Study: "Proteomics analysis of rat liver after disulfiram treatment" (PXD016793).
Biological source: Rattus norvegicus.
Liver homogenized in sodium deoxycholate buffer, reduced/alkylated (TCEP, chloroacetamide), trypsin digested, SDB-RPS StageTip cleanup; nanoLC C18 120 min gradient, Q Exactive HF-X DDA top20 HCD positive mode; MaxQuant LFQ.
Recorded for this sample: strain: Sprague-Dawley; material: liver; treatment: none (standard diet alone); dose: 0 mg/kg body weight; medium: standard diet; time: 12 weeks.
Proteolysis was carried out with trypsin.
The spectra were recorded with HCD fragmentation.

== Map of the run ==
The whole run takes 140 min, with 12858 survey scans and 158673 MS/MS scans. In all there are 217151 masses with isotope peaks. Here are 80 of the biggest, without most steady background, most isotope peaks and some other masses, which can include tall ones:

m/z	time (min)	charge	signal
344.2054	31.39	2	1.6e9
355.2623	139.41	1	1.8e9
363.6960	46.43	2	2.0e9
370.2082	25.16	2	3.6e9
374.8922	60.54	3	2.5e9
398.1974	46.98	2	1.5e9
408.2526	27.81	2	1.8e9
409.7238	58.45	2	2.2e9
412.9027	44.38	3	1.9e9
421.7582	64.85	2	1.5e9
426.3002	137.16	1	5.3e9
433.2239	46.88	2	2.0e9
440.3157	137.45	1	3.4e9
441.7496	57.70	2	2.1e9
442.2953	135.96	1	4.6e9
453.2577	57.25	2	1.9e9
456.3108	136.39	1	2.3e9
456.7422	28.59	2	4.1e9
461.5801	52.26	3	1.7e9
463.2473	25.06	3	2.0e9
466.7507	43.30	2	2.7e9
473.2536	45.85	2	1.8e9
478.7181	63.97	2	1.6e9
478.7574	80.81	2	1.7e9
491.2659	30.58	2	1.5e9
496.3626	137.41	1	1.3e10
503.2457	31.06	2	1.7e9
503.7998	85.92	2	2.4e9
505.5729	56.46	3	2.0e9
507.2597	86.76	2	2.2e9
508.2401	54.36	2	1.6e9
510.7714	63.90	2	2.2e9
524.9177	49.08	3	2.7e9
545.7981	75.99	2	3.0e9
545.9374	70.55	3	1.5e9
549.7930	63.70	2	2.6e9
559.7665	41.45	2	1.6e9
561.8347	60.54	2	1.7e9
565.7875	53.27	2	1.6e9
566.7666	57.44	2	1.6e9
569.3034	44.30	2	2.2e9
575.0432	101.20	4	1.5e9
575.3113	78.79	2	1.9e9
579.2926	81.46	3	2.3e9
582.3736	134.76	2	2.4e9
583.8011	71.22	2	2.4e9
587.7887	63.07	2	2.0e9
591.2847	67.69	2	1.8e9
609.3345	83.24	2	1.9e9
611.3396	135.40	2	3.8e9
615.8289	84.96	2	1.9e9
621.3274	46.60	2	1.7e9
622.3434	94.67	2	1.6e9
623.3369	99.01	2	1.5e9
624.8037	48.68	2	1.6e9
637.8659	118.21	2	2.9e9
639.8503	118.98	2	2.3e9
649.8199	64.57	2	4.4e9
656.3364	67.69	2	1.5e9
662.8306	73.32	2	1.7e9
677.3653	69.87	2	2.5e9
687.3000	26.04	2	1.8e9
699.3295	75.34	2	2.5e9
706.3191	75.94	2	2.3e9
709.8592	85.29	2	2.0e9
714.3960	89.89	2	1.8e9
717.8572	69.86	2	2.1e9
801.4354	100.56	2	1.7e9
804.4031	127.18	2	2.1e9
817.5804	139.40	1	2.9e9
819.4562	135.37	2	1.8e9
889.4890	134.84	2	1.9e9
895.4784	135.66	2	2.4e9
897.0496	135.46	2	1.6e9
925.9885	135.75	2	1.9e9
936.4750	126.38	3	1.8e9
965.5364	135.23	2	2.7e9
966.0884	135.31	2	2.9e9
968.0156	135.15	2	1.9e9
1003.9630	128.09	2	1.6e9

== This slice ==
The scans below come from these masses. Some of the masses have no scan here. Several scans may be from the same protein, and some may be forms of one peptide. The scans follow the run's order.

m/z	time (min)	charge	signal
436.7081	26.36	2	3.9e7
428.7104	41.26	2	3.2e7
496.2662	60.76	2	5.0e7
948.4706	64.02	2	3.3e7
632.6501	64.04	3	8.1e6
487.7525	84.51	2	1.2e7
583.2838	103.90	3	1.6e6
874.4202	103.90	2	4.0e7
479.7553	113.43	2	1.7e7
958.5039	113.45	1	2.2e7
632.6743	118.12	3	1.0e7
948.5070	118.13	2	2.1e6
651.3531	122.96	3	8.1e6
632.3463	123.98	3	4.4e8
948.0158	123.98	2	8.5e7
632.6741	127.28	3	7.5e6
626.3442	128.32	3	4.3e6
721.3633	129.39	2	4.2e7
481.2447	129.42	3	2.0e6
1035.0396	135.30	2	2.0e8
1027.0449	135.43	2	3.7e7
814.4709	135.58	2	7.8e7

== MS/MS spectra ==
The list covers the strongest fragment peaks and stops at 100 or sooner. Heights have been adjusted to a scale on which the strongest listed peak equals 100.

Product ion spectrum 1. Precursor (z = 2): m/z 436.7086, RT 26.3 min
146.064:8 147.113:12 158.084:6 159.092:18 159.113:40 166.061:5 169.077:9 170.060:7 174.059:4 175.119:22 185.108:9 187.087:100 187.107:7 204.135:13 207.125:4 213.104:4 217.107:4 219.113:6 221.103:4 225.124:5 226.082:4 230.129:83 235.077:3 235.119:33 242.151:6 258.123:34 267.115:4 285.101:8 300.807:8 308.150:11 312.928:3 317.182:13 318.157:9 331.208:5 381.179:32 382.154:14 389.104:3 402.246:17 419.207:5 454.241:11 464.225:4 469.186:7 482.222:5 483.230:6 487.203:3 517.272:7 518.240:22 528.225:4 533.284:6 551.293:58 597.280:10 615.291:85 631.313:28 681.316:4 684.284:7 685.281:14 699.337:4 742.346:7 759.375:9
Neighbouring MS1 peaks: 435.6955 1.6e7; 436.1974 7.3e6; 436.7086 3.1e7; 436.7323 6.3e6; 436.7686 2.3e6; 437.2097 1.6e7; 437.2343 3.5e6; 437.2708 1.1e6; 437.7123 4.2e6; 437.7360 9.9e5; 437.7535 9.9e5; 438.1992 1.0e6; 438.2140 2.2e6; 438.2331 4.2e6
Possible sequences:
1. AWPHM[+15.9949]SK | 95%
Identified fragments:
147.113  y1
381.179  y3
518.240  y4
615.291  y5
308.150  y5++
258.123  b2
317.182  y3-CH4SO
454.241  y4-CH4SO
551.293  y5-CH4SO
597.280  y5-H2O
230.129  a2
382.154  int. PHM[+15.9949]
469.186  int. PHM[+15.9949]S
159.092  imm(W)

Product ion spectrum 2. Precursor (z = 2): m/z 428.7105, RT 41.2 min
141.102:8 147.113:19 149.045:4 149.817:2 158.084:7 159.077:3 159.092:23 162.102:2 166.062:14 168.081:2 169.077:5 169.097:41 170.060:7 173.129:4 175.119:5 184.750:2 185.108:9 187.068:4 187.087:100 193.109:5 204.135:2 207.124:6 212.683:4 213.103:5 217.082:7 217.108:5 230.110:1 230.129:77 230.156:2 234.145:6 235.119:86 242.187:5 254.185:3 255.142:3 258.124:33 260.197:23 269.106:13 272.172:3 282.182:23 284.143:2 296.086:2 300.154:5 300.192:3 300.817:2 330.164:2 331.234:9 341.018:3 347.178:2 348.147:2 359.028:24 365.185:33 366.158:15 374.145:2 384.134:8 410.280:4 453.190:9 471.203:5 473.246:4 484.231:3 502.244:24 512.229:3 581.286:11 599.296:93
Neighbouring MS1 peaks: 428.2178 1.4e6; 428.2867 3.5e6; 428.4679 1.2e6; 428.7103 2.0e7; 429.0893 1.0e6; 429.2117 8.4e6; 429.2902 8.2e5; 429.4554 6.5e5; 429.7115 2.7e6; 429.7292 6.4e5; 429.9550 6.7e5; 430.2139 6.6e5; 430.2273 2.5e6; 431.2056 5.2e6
Relative to scan 1, this peptide measures about 16.00 Da lighter. Shared peaks include scan 1's b2 and y1. Shifted by that mass, divided by the ion's charge: that scan's y3 to 365.185, y4 to 502.244, y5 to 599.296, y5++ to 300.154.
Possible sequences:
1. AWPHMSK | 99%
Identified fragments:
147.113  y1
234.145  y2
365.185  y3
502.244  y4
599.296  y5
300.154  y5++
258.124  b2
347.178  y3-H2O
484.231  y4-H2O
581.286  y5-H2O
230.129  a2
366.158  int. PHM
453.190  int. PHMS
159.092  imm(W)

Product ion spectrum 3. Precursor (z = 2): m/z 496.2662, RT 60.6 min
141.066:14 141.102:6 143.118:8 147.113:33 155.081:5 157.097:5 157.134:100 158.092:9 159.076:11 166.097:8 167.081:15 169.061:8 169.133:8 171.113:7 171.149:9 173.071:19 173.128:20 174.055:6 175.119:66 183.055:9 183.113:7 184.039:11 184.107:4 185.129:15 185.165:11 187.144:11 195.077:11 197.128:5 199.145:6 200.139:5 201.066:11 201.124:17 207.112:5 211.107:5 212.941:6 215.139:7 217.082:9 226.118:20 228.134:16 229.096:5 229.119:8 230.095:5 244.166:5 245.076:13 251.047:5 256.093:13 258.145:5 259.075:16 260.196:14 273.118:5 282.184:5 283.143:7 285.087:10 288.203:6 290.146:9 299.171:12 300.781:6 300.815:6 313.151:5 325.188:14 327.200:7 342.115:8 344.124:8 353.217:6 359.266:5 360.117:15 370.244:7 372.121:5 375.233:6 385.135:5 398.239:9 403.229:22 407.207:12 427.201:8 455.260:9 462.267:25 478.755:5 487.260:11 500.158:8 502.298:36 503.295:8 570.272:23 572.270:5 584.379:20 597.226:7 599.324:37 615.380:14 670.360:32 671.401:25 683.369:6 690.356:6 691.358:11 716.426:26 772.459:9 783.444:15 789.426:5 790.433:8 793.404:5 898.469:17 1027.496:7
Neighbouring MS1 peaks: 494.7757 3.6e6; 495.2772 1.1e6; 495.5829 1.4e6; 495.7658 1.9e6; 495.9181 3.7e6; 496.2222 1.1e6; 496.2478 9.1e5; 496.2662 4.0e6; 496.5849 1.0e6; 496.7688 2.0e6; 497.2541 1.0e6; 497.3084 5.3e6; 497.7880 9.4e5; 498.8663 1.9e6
Possible sequences:
1. QM[+15.9949]TLVLDR | 99%
Identified fragments:
175.119  y1
290.146  y2
403.229  y3
502.298  y4
615.380  y5
716.426  y6
158.092  y1-NH3
273.118  y2-NH3
259.075  b2-NH3
313.151  b3-CH4SO
360.117  b3-NH3
572.270  b5-NH3
487.260  prec-H2O++
Looks chimeric with: AIGTDEDLAHSSIR/3 at m/z 495.58, with b2 185.129, y2 288.203, y3 375.233, y4 462.267, y5 599.324, y6 670.360, y7 783.444, y8 898.469

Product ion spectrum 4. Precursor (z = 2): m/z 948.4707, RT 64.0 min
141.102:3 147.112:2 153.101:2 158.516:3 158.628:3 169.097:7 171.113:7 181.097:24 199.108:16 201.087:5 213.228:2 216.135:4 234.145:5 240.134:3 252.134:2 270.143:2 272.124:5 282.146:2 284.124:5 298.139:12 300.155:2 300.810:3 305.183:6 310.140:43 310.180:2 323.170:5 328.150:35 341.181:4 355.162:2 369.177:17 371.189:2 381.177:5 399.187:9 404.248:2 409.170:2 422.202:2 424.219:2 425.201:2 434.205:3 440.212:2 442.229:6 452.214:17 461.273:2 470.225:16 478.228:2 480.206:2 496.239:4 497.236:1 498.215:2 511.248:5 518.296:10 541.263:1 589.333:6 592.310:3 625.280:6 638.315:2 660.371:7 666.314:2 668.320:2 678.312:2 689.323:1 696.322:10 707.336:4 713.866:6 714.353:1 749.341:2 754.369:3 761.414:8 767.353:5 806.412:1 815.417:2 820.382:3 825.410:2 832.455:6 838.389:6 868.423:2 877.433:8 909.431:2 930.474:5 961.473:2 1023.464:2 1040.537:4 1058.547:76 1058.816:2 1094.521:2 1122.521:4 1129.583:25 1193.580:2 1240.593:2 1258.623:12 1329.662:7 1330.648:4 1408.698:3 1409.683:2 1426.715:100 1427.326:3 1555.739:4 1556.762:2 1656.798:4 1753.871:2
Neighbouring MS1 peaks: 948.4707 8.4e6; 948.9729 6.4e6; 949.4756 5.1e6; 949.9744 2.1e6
Possible sequences:
1. AAPTEPAEAPEATAAGGVASK | 99%
Identified fragments:
147.112  y1
234.145  y2
305.183  y3
404.248  y4
461.273  y5
518.296  y6
589.333  y7
660.371  y8
761.414  y9
832.455  y10
1058.547  y12
1129.583  y13
1258.623  y14
1329.662  y15
1426.715  y16
713.866  y16++
1555.739  y17
1656.798  y18
1753.871  y19
877.433  y19++
240.134  b3
341.181  b4
470.225  b5
638.315  b7
767.353  b8
838.389  b9
216.135  y2-H2O
815.417  y10-NH3
1040.537  y12-H2O
1408.698  y16-H2O
1409.683  y16-NH3
868.423  y19-H2O++
323.170  b4-H2O
452.214  b5-H2O
749.341  b8-H2O
820.382  b9-H2O
442.229  a5
141.102  int. AP-CO
169.097  int. AP
171.113  int. VA
181.097  int. PT-H2O
199.108  int. PT
201.087  int. AE
252.134  int. APT-H2O
270.143  int. APT
272.124  int. AEA
298.139  int. EPA
310.140  int. PTE-H2O
328.150  int. PTE
369.177  int. PAEA
399.187  int. APTE
425.201  int. PTEP
496.239  int. PTEPA
541.263  int. PEATAA
625.280  int. PTEPAE

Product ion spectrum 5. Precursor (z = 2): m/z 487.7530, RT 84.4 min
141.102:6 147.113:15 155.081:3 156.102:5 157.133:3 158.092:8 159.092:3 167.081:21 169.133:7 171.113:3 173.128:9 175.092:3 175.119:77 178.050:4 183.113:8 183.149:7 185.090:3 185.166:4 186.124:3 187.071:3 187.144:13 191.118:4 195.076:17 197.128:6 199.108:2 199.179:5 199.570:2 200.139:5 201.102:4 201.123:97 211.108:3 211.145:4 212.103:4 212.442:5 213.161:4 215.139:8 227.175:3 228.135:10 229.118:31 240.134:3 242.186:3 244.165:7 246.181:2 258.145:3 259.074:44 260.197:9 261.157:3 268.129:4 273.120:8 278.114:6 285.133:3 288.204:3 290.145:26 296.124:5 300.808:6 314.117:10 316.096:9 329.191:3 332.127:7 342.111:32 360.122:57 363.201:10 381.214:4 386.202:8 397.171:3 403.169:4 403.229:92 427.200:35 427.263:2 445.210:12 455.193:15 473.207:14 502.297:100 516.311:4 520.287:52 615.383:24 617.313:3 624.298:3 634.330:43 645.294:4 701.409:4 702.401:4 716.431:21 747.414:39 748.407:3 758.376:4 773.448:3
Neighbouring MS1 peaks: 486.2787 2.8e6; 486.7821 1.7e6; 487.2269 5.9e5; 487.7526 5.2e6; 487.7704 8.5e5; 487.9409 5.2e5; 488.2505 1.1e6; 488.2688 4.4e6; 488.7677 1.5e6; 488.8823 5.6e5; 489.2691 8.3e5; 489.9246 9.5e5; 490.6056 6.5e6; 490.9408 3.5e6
Against scan 3, the neutral mass is about 17.03 Da lighter. Shared peaks include scan 3's y1, y2, y3, y4, y5 and y6.
Possible sequences:
1. [-17.0265]-QM[+15.9949]TLVLDR | 99%
Identified fragments:
175.119  y1
290.145  y2
403.229  y3
502.297  y4
615.383  y5
716.431  y6
259.074  b2
360.122  b3
473.207  b4
158.092  y1-NH3
273.120  y2-NH3
386.202  y3-NH3
195.076  b2-CH4SO
296.124  b3-CH4SO
342.111  b3-H2O
455.193  b4-H2O
332.127  a3
445.210  a4
185.166  int. LV-CO
187.144  int. TL-CO
197.128  int. TL-H2O
201.123  int. LD-CO
213.161  int. LV
215.139  int. TL
229.118  int. LD

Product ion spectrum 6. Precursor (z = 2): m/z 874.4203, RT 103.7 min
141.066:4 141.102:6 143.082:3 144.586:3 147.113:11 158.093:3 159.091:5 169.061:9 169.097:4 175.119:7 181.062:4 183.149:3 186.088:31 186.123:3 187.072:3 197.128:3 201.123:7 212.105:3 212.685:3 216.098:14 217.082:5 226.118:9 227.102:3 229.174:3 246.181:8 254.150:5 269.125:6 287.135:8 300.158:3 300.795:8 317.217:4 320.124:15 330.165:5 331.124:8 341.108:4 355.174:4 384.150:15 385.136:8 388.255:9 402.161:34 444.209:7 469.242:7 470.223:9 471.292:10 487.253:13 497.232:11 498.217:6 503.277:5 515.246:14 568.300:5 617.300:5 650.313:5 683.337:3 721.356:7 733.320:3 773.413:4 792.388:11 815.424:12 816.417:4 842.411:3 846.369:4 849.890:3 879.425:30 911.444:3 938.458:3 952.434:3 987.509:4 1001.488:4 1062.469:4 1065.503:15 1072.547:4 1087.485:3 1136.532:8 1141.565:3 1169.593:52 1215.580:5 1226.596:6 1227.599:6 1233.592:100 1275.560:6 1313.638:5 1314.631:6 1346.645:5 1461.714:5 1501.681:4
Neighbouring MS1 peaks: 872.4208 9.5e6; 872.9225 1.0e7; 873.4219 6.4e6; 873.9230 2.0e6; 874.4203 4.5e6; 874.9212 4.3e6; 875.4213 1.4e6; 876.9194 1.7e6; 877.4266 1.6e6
Possible sequences:
1. ANTDLPAWSAAM[+15.9949]DAGLK | 99%
Identified fragments:
147.113  y1
317.217  y3
388.255  y4
503.277  y5
650.313  y6
721.356  y7
792.388  y8
879.425  y9
1065.503  y10
1136.532  y11
1233.592  y12
617.300  y12++
1461.714  y14
186.088  b2
287.135  b3
402.161  b4
515.246  b5
683.337  b7
815.424  y9-CH4SO
1072.547  y11-CH4SO
1169.593  y12-CH4SO
1215.580  y12-H2O
169.061  b2-NH3
269.125  b3-H2O
384.150  b4-H2O
385.136  b4-NH3
497.232  b5-H2O
498.217  b5-NH3
158.093  a2
487.253  a5
141.102  int. PA-CO
143.082  int. AA
169.097  int. PA
187.072  int. DA
216.098  int. NT
217.082  int. TD
330.165  int. TDL
331.124  int. NTD
355.174  int. PAW
444.209  int. NTDL
159.091  imm(W)

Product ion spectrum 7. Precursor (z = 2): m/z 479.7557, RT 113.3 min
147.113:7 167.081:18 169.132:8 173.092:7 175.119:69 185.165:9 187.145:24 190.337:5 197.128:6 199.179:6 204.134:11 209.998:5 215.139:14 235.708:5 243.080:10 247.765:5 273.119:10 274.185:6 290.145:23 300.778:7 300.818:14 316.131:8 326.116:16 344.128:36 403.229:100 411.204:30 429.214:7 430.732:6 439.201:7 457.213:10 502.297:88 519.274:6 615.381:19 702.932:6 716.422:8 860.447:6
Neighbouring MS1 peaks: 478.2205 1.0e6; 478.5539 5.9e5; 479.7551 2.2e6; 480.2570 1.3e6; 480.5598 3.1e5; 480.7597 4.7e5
Compared with scan 5, the neutral mass is about 15.99 Da lighter. The peaks in common include that scan's y1, y2, y3, y4, y5 and y6. Shifted by that mass: scan 5's b2 to 243.080, b3 to 344.128, b4 to 457.213.
Possible sequences:
1. [-17.0265]-QMTLVLDR | 99%
Identified fragments:
175.119  y1
290.145  y2
403.229  y3
502.297  y4
615.381  y5
716.422  y6
243.080  b2
344.128  b3
457.213  b4
273.119  y2-NH3
326.116  b3-H2O
439.201  b4-H2O
316.131  a3
429.214  a4
187.145  int. TL-CO
197.128  int. TL-H2O
215.139  int. TL

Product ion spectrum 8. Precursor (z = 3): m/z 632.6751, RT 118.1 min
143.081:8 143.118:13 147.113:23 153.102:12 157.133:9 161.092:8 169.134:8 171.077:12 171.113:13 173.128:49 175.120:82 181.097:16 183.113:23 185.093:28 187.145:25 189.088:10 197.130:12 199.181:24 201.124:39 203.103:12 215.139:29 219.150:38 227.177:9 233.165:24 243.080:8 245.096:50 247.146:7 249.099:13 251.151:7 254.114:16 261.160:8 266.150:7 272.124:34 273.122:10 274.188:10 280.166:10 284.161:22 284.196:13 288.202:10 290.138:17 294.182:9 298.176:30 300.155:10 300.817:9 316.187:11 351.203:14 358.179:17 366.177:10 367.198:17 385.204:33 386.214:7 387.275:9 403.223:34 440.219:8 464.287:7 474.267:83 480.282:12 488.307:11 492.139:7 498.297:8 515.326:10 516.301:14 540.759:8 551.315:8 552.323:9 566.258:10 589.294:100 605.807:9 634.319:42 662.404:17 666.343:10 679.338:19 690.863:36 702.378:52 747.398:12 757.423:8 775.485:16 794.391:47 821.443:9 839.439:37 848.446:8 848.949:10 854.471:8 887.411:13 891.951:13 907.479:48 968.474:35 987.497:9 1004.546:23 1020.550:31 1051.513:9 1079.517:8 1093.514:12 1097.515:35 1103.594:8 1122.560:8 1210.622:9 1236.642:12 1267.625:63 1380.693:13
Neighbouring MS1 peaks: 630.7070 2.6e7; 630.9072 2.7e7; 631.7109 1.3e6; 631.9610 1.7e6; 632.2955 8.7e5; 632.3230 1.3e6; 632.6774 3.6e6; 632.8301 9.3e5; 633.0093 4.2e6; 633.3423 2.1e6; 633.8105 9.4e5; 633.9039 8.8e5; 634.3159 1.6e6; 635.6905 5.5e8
Possible sequences:
1. ISTTLIGLEEHLN[+0.9840]ALDR | 99%
Identified fragments:
175.120  y1
474.267  y4
589.294  y5
702.378  y6
839.439  y7
968.474  y8
1097.515  y9
1210.622  y10
605.807  y10++
1267.625  y11
634.319  y11++
1380.693  y12
690.863  y12++
848.446  y15++
891.951  y16++
201.124  b2
403.223  b4
516.301  b5
747.398  b14++
273.122  y2-NH3
1079.517  y9-H2O
540.759  y9-NH3++
183.113  b2-H2O
284.161  b3-H2O
385.204  b4-H2O
498.297  b5-H2O
173.128  a2
488.307  a5
143.118  int. IG-CO
161.092  int. ST-CO
171.077  int. ST-H2O
171.113  int. IG
185.093  int. TT-H2O
187.145  int. TL-CO
189.088  int. ST
197.130  int. TL-H2O
199.181  int. LI-CO
203.103  int. TT
215.139  int. TL
227.177  int. LI
251.151  int. HL
284.196  int. LIG
298.176  int. TTL-H2O
300.155  int. GLE
316.187  int. TTL
366.177  int. HLN[+0.9840]
848.949  y15++ 13C

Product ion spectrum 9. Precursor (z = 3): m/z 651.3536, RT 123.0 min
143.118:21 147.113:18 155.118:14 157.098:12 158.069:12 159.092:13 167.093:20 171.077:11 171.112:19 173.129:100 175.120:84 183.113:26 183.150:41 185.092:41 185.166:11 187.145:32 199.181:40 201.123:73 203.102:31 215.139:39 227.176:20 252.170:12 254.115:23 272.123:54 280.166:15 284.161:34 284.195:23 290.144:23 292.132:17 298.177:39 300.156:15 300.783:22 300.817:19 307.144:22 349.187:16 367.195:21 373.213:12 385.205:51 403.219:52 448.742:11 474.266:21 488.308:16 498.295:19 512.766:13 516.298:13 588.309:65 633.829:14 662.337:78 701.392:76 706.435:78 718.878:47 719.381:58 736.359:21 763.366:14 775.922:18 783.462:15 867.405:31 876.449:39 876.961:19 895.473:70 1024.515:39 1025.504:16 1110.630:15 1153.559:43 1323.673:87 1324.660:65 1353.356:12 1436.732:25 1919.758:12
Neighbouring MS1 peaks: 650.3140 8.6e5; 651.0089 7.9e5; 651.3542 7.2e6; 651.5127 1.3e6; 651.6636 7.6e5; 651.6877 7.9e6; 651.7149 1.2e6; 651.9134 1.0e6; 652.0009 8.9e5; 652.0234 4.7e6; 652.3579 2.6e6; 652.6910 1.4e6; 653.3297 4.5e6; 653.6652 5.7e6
Against scan 8, the neutral mass is about 56.04 Da heavier. The peaks in common include scan 8's b2, b4, b5, y1 and y4. Shifted by that mass, divided by the ion's charge: scan 8's y7 to 895.473, y8 to 1024.515, y9 to 1153.559, y10++ to 633.829, y11 to 1323.673.
Possible sequences:
1. ISTTLIGLEEH[+57.0215]LNALDR | 90%
Identified fragments:
175.120  y1
290.144  y2
474.266  y4
588.309  y5
701.392  y6
895.473  y7
1024.515  y8
512.766  y8++
1153.559  y9
633.829  y10++
1323.673  y11
662.337  y11++
1436.732  y12
718.878  y12++
201.123  b2
403.219  b4
516.298  b5
183.113  b2-H2O
284.161  b3-H2O
385.205  b4-H2O
498.295  b5-H2O
173.129  a2
488.308  a5
143.118  int. IG-CO
171.112  int. IG
185.092  int. TT-H2O
187.145  int. TL-CO
199.181  int. LI-CO
203.102  int. TT
215.139  int. TL
227.176  int. LI
284.195  int. LIG
300.156  int. GLE
719.381  y12++ 13C

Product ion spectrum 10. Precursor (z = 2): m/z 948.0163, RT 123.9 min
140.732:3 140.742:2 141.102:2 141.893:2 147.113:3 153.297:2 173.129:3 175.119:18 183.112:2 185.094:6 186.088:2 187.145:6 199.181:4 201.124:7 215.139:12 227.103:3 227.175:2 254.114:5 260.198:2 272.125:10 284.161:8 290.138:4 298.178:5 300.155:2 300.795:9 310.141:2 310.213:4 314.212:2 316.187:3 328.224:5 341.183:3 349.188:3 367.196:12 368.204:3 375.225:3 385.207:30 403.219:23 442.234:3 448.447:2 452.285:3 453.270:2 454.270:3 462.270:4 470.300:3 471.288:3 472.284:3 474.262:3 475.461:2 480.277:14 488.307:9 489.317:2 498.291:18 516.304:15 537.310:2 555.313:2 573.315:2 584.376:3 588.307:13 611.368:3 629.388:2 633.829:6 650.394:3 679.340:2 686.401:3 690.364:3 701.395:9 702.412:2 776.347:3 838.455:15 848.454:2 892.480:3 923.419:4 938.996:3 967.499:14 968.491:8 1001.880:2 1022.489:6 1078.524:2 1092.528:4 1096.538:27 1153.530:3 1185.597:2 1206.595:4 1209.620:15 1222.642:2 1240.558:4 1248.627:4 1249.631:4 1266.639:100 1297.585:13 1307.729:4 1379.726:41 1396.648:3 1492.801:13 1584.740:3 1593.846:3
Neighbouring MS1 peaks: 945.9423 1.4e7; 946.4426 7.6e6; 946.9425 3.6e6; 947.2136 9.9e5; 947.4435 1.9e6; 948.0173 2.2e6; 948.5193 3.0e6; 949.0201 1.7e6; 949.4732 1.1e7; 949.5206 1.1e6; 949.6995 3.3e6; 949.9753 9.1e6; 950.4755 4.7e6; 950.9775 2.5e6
Against scan 9, the neutral mass is about 57.02 Da lighter. Shared peaks include scan 9's b2, b4, b5, y1, y4, y5 and y6. Moved by the same mass, divided by the ion's charge: that scan's y7 to 838.455, y8 to 967.499, y9 to 1096.538, y11 to 1266.639, y11++ to 633.829.
Possible sequences:
1. ISTTLIGLEEHLNALDR | 99%
Identified fragments:
175.119  y1
474.262  y4
588.307  y5
701.395  y6
838.455  y7
967.499  y8
1096.538  y9
1209.620  y10
1266.639  y11
633.829  y11++
1379.726  y12
690.364  y12++
1593.846  y14
201.124  b2
403.219  b4
516.304  b5
629.388  b6
686.401  b7
1307.729  b12
1492.801  b14
1078.524  y9-H2O
1248.627  y11-H2O
1249.631  y11-NH3
183.112  b2-H2O
284.161  b3-H2O
385.207  b4-H2O
498.291  b5-H2O
611.368  b6-H2O
173.129  a2
375.225  a4
488.307  a5
938.996  prec-H2O++
186.088  int. NA
187.145  int. TL-CO
199.181  int. LI-CO
215.139  int. TL
227.175  int. LI
298.178  int. TTL-H2O
300.155  int. GLE
310.213  int. TLI-H2O
316.187  int. TTL
328.224  int. TLI

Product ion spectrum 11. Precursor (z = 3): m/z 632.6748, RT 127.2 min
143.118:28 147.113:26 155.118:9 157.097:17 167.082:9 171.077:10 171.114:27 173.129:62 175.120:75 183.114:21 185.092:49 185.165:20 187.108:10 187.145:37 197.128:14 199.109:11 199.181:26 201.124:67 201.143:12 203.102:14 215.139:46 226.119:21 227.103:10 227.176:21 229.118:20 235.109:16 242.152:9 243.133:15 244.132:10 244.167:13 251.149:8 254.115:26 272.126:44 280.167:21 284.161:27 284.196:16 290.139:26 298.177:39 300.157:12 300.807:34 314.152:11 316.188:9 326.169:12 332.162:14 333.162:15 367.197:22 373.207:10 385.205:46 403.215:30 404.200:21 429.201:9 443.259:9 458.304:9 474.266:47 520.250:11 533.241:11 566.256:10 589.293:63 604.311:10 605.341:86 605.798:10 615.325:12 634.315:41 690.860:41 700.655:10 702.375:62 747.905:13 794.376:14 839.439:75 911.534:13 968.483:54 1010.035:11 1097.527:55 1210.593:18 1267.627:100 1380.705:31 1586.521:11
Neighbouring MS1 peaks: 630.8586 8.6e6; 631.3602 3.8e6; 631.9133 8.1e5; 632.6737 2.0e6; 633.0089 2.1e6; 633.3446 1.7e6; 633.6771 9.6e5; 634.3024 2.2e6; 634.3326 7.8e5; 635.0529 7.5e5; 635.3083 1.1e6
The same precursor as scan 8, but 9 min later. Recurring here: that scan's y7, y8, y9, y10++, y11, y11++, y12 and y12++.
Possible sequences:
1. ISTTLIGLEEHLN[+0.9840]ALDR | 99%
Identified fragments:
175.120  y1
474.266  y4
589.293  y5
702.375  y6
839.439  y7
968.483  y8
1097.527  y9
1210.593  y10
605.798  y10++
1267.627  y11
634.315  y11++
1380.705  y12
690.860  y12++
201.124  b2
403.215  b4
183.114  b2-H2O
284.161  b3-H2O
385.205  b4-H2O
173.129  a2
143.118  int. IG-CO
171.114  int. IG
185.092  int. TT-H2O
187.145  int. TL-CO
197.128  int. TL-H2O
199.181  int. LI-CO
203.102  int. TT
215.139  int. TL
227.176  int. LI
229.118  int. LN[+0.9840]
243.133  int. LE
251.149  int. HL
284.196  int. LIG
298.177  int. TTL-H2O
300.157  int. GLE
316.188  int. TTL

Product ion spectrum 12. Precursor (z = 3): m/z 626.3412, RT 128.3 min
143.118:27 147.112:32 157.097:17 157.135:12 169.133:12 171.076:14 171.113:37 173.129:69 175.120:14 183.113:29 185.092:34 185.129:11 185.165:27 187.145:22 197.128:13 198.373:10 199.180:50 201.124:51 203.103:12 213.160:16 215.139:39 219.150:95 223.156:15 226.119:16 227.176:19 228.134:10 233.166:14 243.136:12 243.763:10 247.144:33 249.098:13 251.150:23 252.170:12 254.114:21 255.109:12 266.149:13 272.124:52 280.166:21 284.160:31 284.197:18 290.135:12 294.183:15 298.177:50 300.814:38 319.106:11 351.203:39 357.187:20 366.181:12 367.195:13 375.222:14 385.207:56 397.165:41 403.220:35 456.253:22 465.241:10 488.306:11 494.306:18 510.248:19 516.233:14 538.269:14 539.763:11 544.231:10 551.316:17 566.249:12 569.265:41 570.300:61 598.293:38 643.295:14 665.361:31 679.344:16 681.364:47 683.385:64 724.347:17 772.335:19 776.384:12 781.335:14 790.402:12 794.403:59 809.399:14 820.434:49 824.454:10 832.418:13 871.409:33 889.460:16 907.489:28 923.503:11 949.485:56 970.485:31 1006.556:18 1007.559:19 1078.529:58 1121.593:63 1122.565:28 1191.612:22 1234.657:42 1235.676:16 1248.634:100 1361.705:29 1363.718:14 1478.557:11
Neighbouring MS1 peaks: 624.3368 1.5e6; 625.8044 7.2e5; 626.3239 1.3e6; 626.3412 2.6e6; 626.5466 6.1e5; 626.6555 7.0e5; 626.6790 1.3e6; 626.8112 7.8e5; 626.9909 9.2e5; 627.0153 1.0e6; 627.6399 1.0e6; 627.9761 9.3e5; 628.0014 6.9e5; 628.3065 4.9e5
Relative to scan 10, the neutral mass is about 18.02 Da lighter. Recurring here: that scan's b2, b4 and y1. Shifted by that mass: scan 10's y4 to 456.253, y5 to 570.300, y6 to 683.385, y7 to 820.434, y8 to 949.485.
Possible sequences:
1. ISTTLIGLEEHLNALD[-18.0106]R | 90%
Identified fragments:
175.120  y1
456.253  y4
570.300  y5
683.385  y6
820.434  y7
949.485  y8
1078.529  y9
539.763  y9++
1191.612  y10
1248.634  y11
1361.705  y12
681.364  y12++
201.124  b2
403.220  b4
255.109  y2-NH3
183.113  b2-H2O
284.160  b3-H2O
385.207  b4-H2O
173.129  a2
375.222  a4
272.124  int. STT-H2O
284.197  int. LIG
290.135  int. STT

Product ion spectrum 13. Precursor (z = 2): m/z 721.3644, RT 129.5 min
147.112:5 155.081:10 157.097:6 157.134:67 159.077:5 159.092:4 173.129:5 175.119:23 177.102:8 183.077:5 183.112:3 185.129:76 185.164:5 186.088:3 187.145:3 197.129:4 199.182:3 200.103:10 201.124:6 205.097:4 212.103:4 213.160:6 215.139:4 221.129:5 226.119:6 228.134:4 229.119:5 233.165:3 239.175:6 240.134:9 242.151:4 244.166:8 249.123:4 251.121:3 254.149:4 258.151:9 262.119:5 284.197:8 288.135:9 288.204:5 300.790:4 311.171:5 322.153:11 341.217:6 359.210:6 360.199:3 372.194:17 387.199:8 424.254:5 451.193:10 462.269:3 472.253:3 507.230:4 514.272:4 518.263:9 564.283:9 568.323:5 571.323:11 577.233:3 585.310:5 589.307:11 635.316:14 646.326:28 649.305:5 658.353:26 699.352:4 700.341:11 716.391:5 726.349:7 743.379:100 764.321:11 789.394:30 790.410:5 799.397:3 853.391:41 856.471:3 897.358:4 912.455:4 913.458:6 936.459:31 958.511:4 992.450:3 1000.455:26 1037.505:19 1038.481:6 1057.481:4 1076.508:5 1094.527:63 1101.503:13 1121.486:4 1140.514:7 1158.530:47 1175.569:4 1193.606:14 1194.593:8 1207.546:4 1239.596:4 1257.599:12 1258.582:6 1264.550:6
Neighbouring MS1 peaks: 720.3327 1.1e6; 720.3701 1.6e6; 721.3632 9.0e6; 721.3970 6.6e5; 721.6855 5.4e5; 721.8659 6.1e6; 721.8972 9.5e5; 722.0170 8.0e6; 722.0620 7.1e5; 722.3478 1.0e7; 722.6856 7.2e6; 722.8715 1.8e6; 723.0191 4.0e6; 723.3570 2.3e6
Possible sequences:
1. ALVGTFMSALEM[+15.9949]R | 99%
Identified fragments:
175.119  y1
322.153  y2
451.193  y3
564.283  y4
635.316  y5
853.391  y7
1000.455  y8
1101.503  y9
1158.530  y10
1257.599  y11
185.129  b2
284.197  b3
341.217  b4
387.199  y3-CH4SO
658.353  y6-CH4SO
936.459  y8-CH4SO
1037.505  y9-CH4SO
1094.527  y10-CH4SO
1140.514  y10-H2O
1193.606  y11-CH4SO
1239.596  y11-H2O
424.254  b5-H2O
571.323  b6-H2O
789.394  b8-H2O
157.134  a2

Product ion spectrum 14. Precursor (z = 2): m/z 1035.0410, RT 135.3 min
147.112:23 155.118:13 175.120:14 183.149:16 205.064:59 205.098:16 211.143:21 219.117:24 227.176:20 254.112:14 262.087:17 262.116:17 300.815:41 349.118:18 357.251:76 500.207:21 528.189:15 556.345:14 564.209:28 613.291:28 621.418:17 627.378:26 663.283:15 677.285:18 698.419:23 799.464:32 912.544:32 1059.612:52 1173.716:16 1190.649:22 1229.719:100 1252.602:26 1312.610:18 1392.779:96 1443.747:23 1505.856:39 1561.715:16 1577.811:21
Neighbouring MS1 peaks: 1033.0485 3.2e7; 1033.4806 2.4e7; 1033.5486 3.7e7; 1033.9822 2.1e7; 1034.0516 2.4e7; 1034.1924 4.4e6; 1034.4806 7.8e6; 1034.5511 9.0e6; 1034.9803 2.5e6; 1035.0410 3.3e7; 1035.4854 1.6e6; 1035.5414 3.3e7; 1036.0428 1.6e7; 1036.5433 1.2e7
Possible sequences:
1. M[+15.9949]GGSSGALYGLFLTAAAQPLK | 99%
Identified fragments:
147.112  y1
357.251  y3
556.345  y5
627.378  y6
698.419  y7
799.464  y8
912.544  y9
1059.612  y10
1229.719  y12
1392.779  y13
1505.856  y14
205.064  b2
262.087  b3
349.118  b4
564.209  b7
677.285  b8
500.207  b7-CH4SO
613.291  b8-CH4SO
1252.602  b13-H2O
183.149  int. PL-CO
211.143  int. PL

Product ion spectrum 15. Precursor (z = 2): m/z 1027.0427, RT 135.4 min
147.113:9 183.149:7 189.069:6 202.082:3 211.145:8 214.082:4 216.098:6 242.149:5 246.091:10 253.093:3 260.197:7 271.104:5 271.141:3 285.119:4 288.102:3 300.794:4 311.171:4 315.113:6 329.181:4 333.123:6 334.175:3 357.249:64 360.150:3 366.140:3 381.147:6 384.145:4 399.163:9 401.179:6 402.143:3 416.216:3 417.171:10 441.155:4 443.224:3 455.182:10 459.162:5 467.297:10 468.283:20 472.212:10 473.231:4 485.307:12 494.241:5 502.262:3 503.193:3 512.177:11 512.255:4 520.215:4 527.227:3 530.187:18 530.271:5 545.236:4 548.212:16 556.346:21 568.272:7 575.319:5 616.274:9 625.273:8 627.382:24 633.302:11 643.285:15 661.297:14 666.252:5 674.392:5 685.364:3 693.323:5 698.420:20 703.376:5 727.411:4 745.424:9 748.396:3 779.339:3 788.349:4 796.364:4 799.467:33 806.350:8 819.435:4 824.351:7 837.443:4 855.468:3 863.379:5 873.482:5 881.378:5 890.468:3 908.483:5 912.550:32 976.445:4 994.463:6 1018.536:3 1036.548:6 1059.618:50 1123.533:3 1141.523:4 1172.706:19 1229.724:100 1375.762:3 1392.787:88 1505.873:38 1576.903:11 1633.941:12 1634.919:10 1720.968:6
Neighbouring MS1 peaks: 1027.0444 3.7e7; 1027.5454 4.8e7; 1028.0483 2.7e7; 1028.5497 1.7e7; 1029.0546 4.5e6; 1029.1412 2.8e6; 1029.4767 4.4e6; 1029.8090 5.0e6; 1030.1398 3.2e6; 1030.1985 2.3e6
Compared with scan 14, this peptide measures about 16.00 Da lighter. The peaks in common include scan 14's y6, y7, y8, y9, y10, y12, y13 and y14. Shifted by that mass: scan 14's b2 to 189.069, b3 to 246.091, b4 to 333.123, b7 to 548.212, b8 to 661.297.
Possible sequences:
1. MGGSSGALYGLFLTAAAQPLK | 99%
Identified fragments:
147.113  y1
260.197  y2
357.249  y3
485.307  y4
556.346  y5
627.382  y6
698.420  y7
799.467  y8
912.550  y9
1059.618  y10
1172.706  y11
1229.724  y12
1392.787  y13
1505.873  y14
1576.903  y15
1633.941  y16
1720.968  y17
189.069  b2
246.091  b3
333.123  b4
548.212  b7
661.297  b8
881.378  b10
994.463  b11
1141.523  b12
467.297  y4-H2O
468.283  y4-NH3
1375.762  y13-NH3
315.113  b4-H2O
402.143  b5-H2O
459.162  b6-H2O
643.285  b8-H2O
806.350  b9-H2O
863.379  b10-H2O
1123.533  b12-H2O
520.215  a7
633.302  a8
1018.536  prec-NH3++
183.149  int. PL-CO
202.082  int. GGS
211.145  int. PL
216.098  int. SGA
242.149  int. GAL
271.141  int. AAQ
329.181  int. SGAL
334.175  int. LYG

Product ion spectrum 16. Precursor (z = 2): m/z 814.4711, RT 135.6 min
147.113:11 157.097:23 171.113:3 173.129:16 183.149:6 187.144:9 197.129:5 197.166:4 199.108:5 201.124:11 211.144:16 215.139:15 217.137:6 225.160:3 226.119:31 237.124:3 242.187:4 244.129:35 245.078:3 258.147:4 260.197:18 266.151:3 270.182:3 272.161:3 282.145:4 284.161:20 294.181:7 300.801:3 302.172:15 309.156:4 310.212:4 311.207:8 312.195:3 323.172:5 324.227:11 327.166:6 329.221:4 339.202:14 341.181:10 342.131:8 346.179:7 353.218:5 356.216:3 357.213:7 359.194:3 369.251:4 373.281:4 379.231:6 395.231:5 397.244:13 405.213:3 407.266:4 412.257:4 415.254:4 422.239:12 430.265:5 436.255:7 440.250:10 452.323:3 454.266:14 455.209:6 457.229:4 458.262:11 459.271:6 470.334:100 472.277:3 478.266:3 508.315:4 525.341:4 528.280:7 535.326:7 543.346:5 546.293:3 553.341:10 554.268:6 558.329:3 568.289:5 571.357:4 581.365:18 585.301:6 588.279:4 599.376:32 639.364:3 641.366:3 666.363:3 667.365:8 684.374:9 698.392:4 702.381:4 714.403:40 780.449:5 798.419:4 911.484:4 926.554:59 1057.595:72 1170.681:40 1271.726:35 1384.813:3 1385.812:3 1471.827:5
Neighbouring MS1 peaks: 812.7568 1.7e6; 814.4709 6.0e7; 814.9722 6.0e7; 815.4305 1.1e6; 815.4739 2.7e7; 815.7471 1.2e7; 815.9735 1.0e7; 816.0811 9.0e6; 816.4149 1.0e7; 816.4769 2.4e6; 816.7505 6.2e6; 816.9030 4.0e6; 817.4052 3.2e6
Possible sequences:
1. GVSLTLMLVDEPLLK | 99%
Identified fragments:
147.113  y1
260.197  y2
373.281  y3
470.334  y4
599.376  y5
714.403  y6
926.554  y8
1057.595  y9
1170.681  y10
1271.726  y11
1384.813  y12
157.097  b2
244.129  b3
357.213  b4
458.262  b5
702.381  b7
242.187  y2-H2O
452.323  y4-H2O
581.365  y5-H2O
226.119  b3-H2O
339.202  b4-H2O
440.250  b5-H2O
684.374  b7-H2O
329.221  a4
430.265  a5
173.129  int. SL-CO
183.149  int. PL-CO
187.144  int. LT-CO
197.129  int. LT-H2O
201.124  int. SL
211.144  int. PL
215.139  int. LT
245.078  int. DE
284.161  int. SLT-H2O
302.172  int. SLT
324.227  int. PLL
342.131  int. DEP
346.179  int. TLM
415.254  int. SLTL
457.229  int. LVDE
1385.812  y12 13C

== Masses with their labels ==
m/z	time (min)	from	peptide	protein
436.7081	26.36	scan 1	AWPHM[+15.9949]SK	Tkfc
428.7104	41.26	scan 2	AWPHMSK	Tkfc
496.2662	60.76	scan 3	QM[+15.9949]TLVLDR	Tkfc
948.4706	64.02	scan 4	AAPTEPAEAPEATAAGGVASK	Tkfc
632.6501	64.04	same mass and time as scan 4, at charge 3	AAPTEPAEAPEATAAGGVASK	Tkfc
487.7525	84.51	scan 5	[-17.0265]-QM[+15.9949]TLVLDR	Tkfc
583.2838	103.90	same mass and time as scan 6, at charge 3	ANTDLPAWSAAM[+15.9949]DAGLK	Tkfc
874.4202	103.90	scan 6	ANTDLPAWSAAM[+15.9949]DAGLK	Tkfc
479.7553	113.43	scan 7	[-17.0265]-QMTLVLDR	Tkfc
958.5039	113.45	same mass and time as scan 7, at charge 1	[-17.0265]-QMTLVLDR	Tkfc
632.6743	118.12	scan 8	ISTTLIGLEEHLN[+0.9840]ALDR	Tkfc
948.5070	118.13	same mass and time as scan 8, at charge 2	ISTTLIGLEEHLN[+0.9840]ALDR	Tkfc
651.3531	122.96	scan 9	ISTTLIGLEEH[+57.0215]LNALDR	Tkfc
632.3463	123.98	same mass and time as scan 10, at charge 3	ISTTLIGLEEHLNALDR	Tkfc
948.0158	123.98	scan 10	ISTTLIGLEEHLNALDR	Tkfc
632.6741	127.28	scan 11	ISTTLIGLEEHLN[+0.9840]ALDR	Tkfc
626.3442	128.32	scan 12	ISTTLIGLEEHLNALD[-18.0106]R	Tkfc
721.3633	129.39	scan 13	ALVGTFMSALEM[+15.9949]R	Tkfc
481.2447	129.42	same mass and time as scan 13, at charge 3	ALVGTFMSALEM[+15.9949]R	Tkfc
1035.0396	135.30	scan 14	M[+15.9949]GGSSGALYGLFLTAAAQPLK	Tkfc
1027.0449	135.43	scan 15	MGGSSGALYGLFLTAAAQPLK	Tkfc
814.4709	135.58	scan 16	GVSLTLMLVDEPLLK	Tkfc

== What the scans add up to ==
- Scans 1, 2, 3, 4, 5, 6, 7, 8, 9, 10, 11, 12, 13, 14, 15 and 16: 8 peptides of Triokinase/FMN cyclase (Tkfc, Q4KLZ6). These scans cover residues 298-325, 335-341, 352-397 and 443-480 of its 578 residues.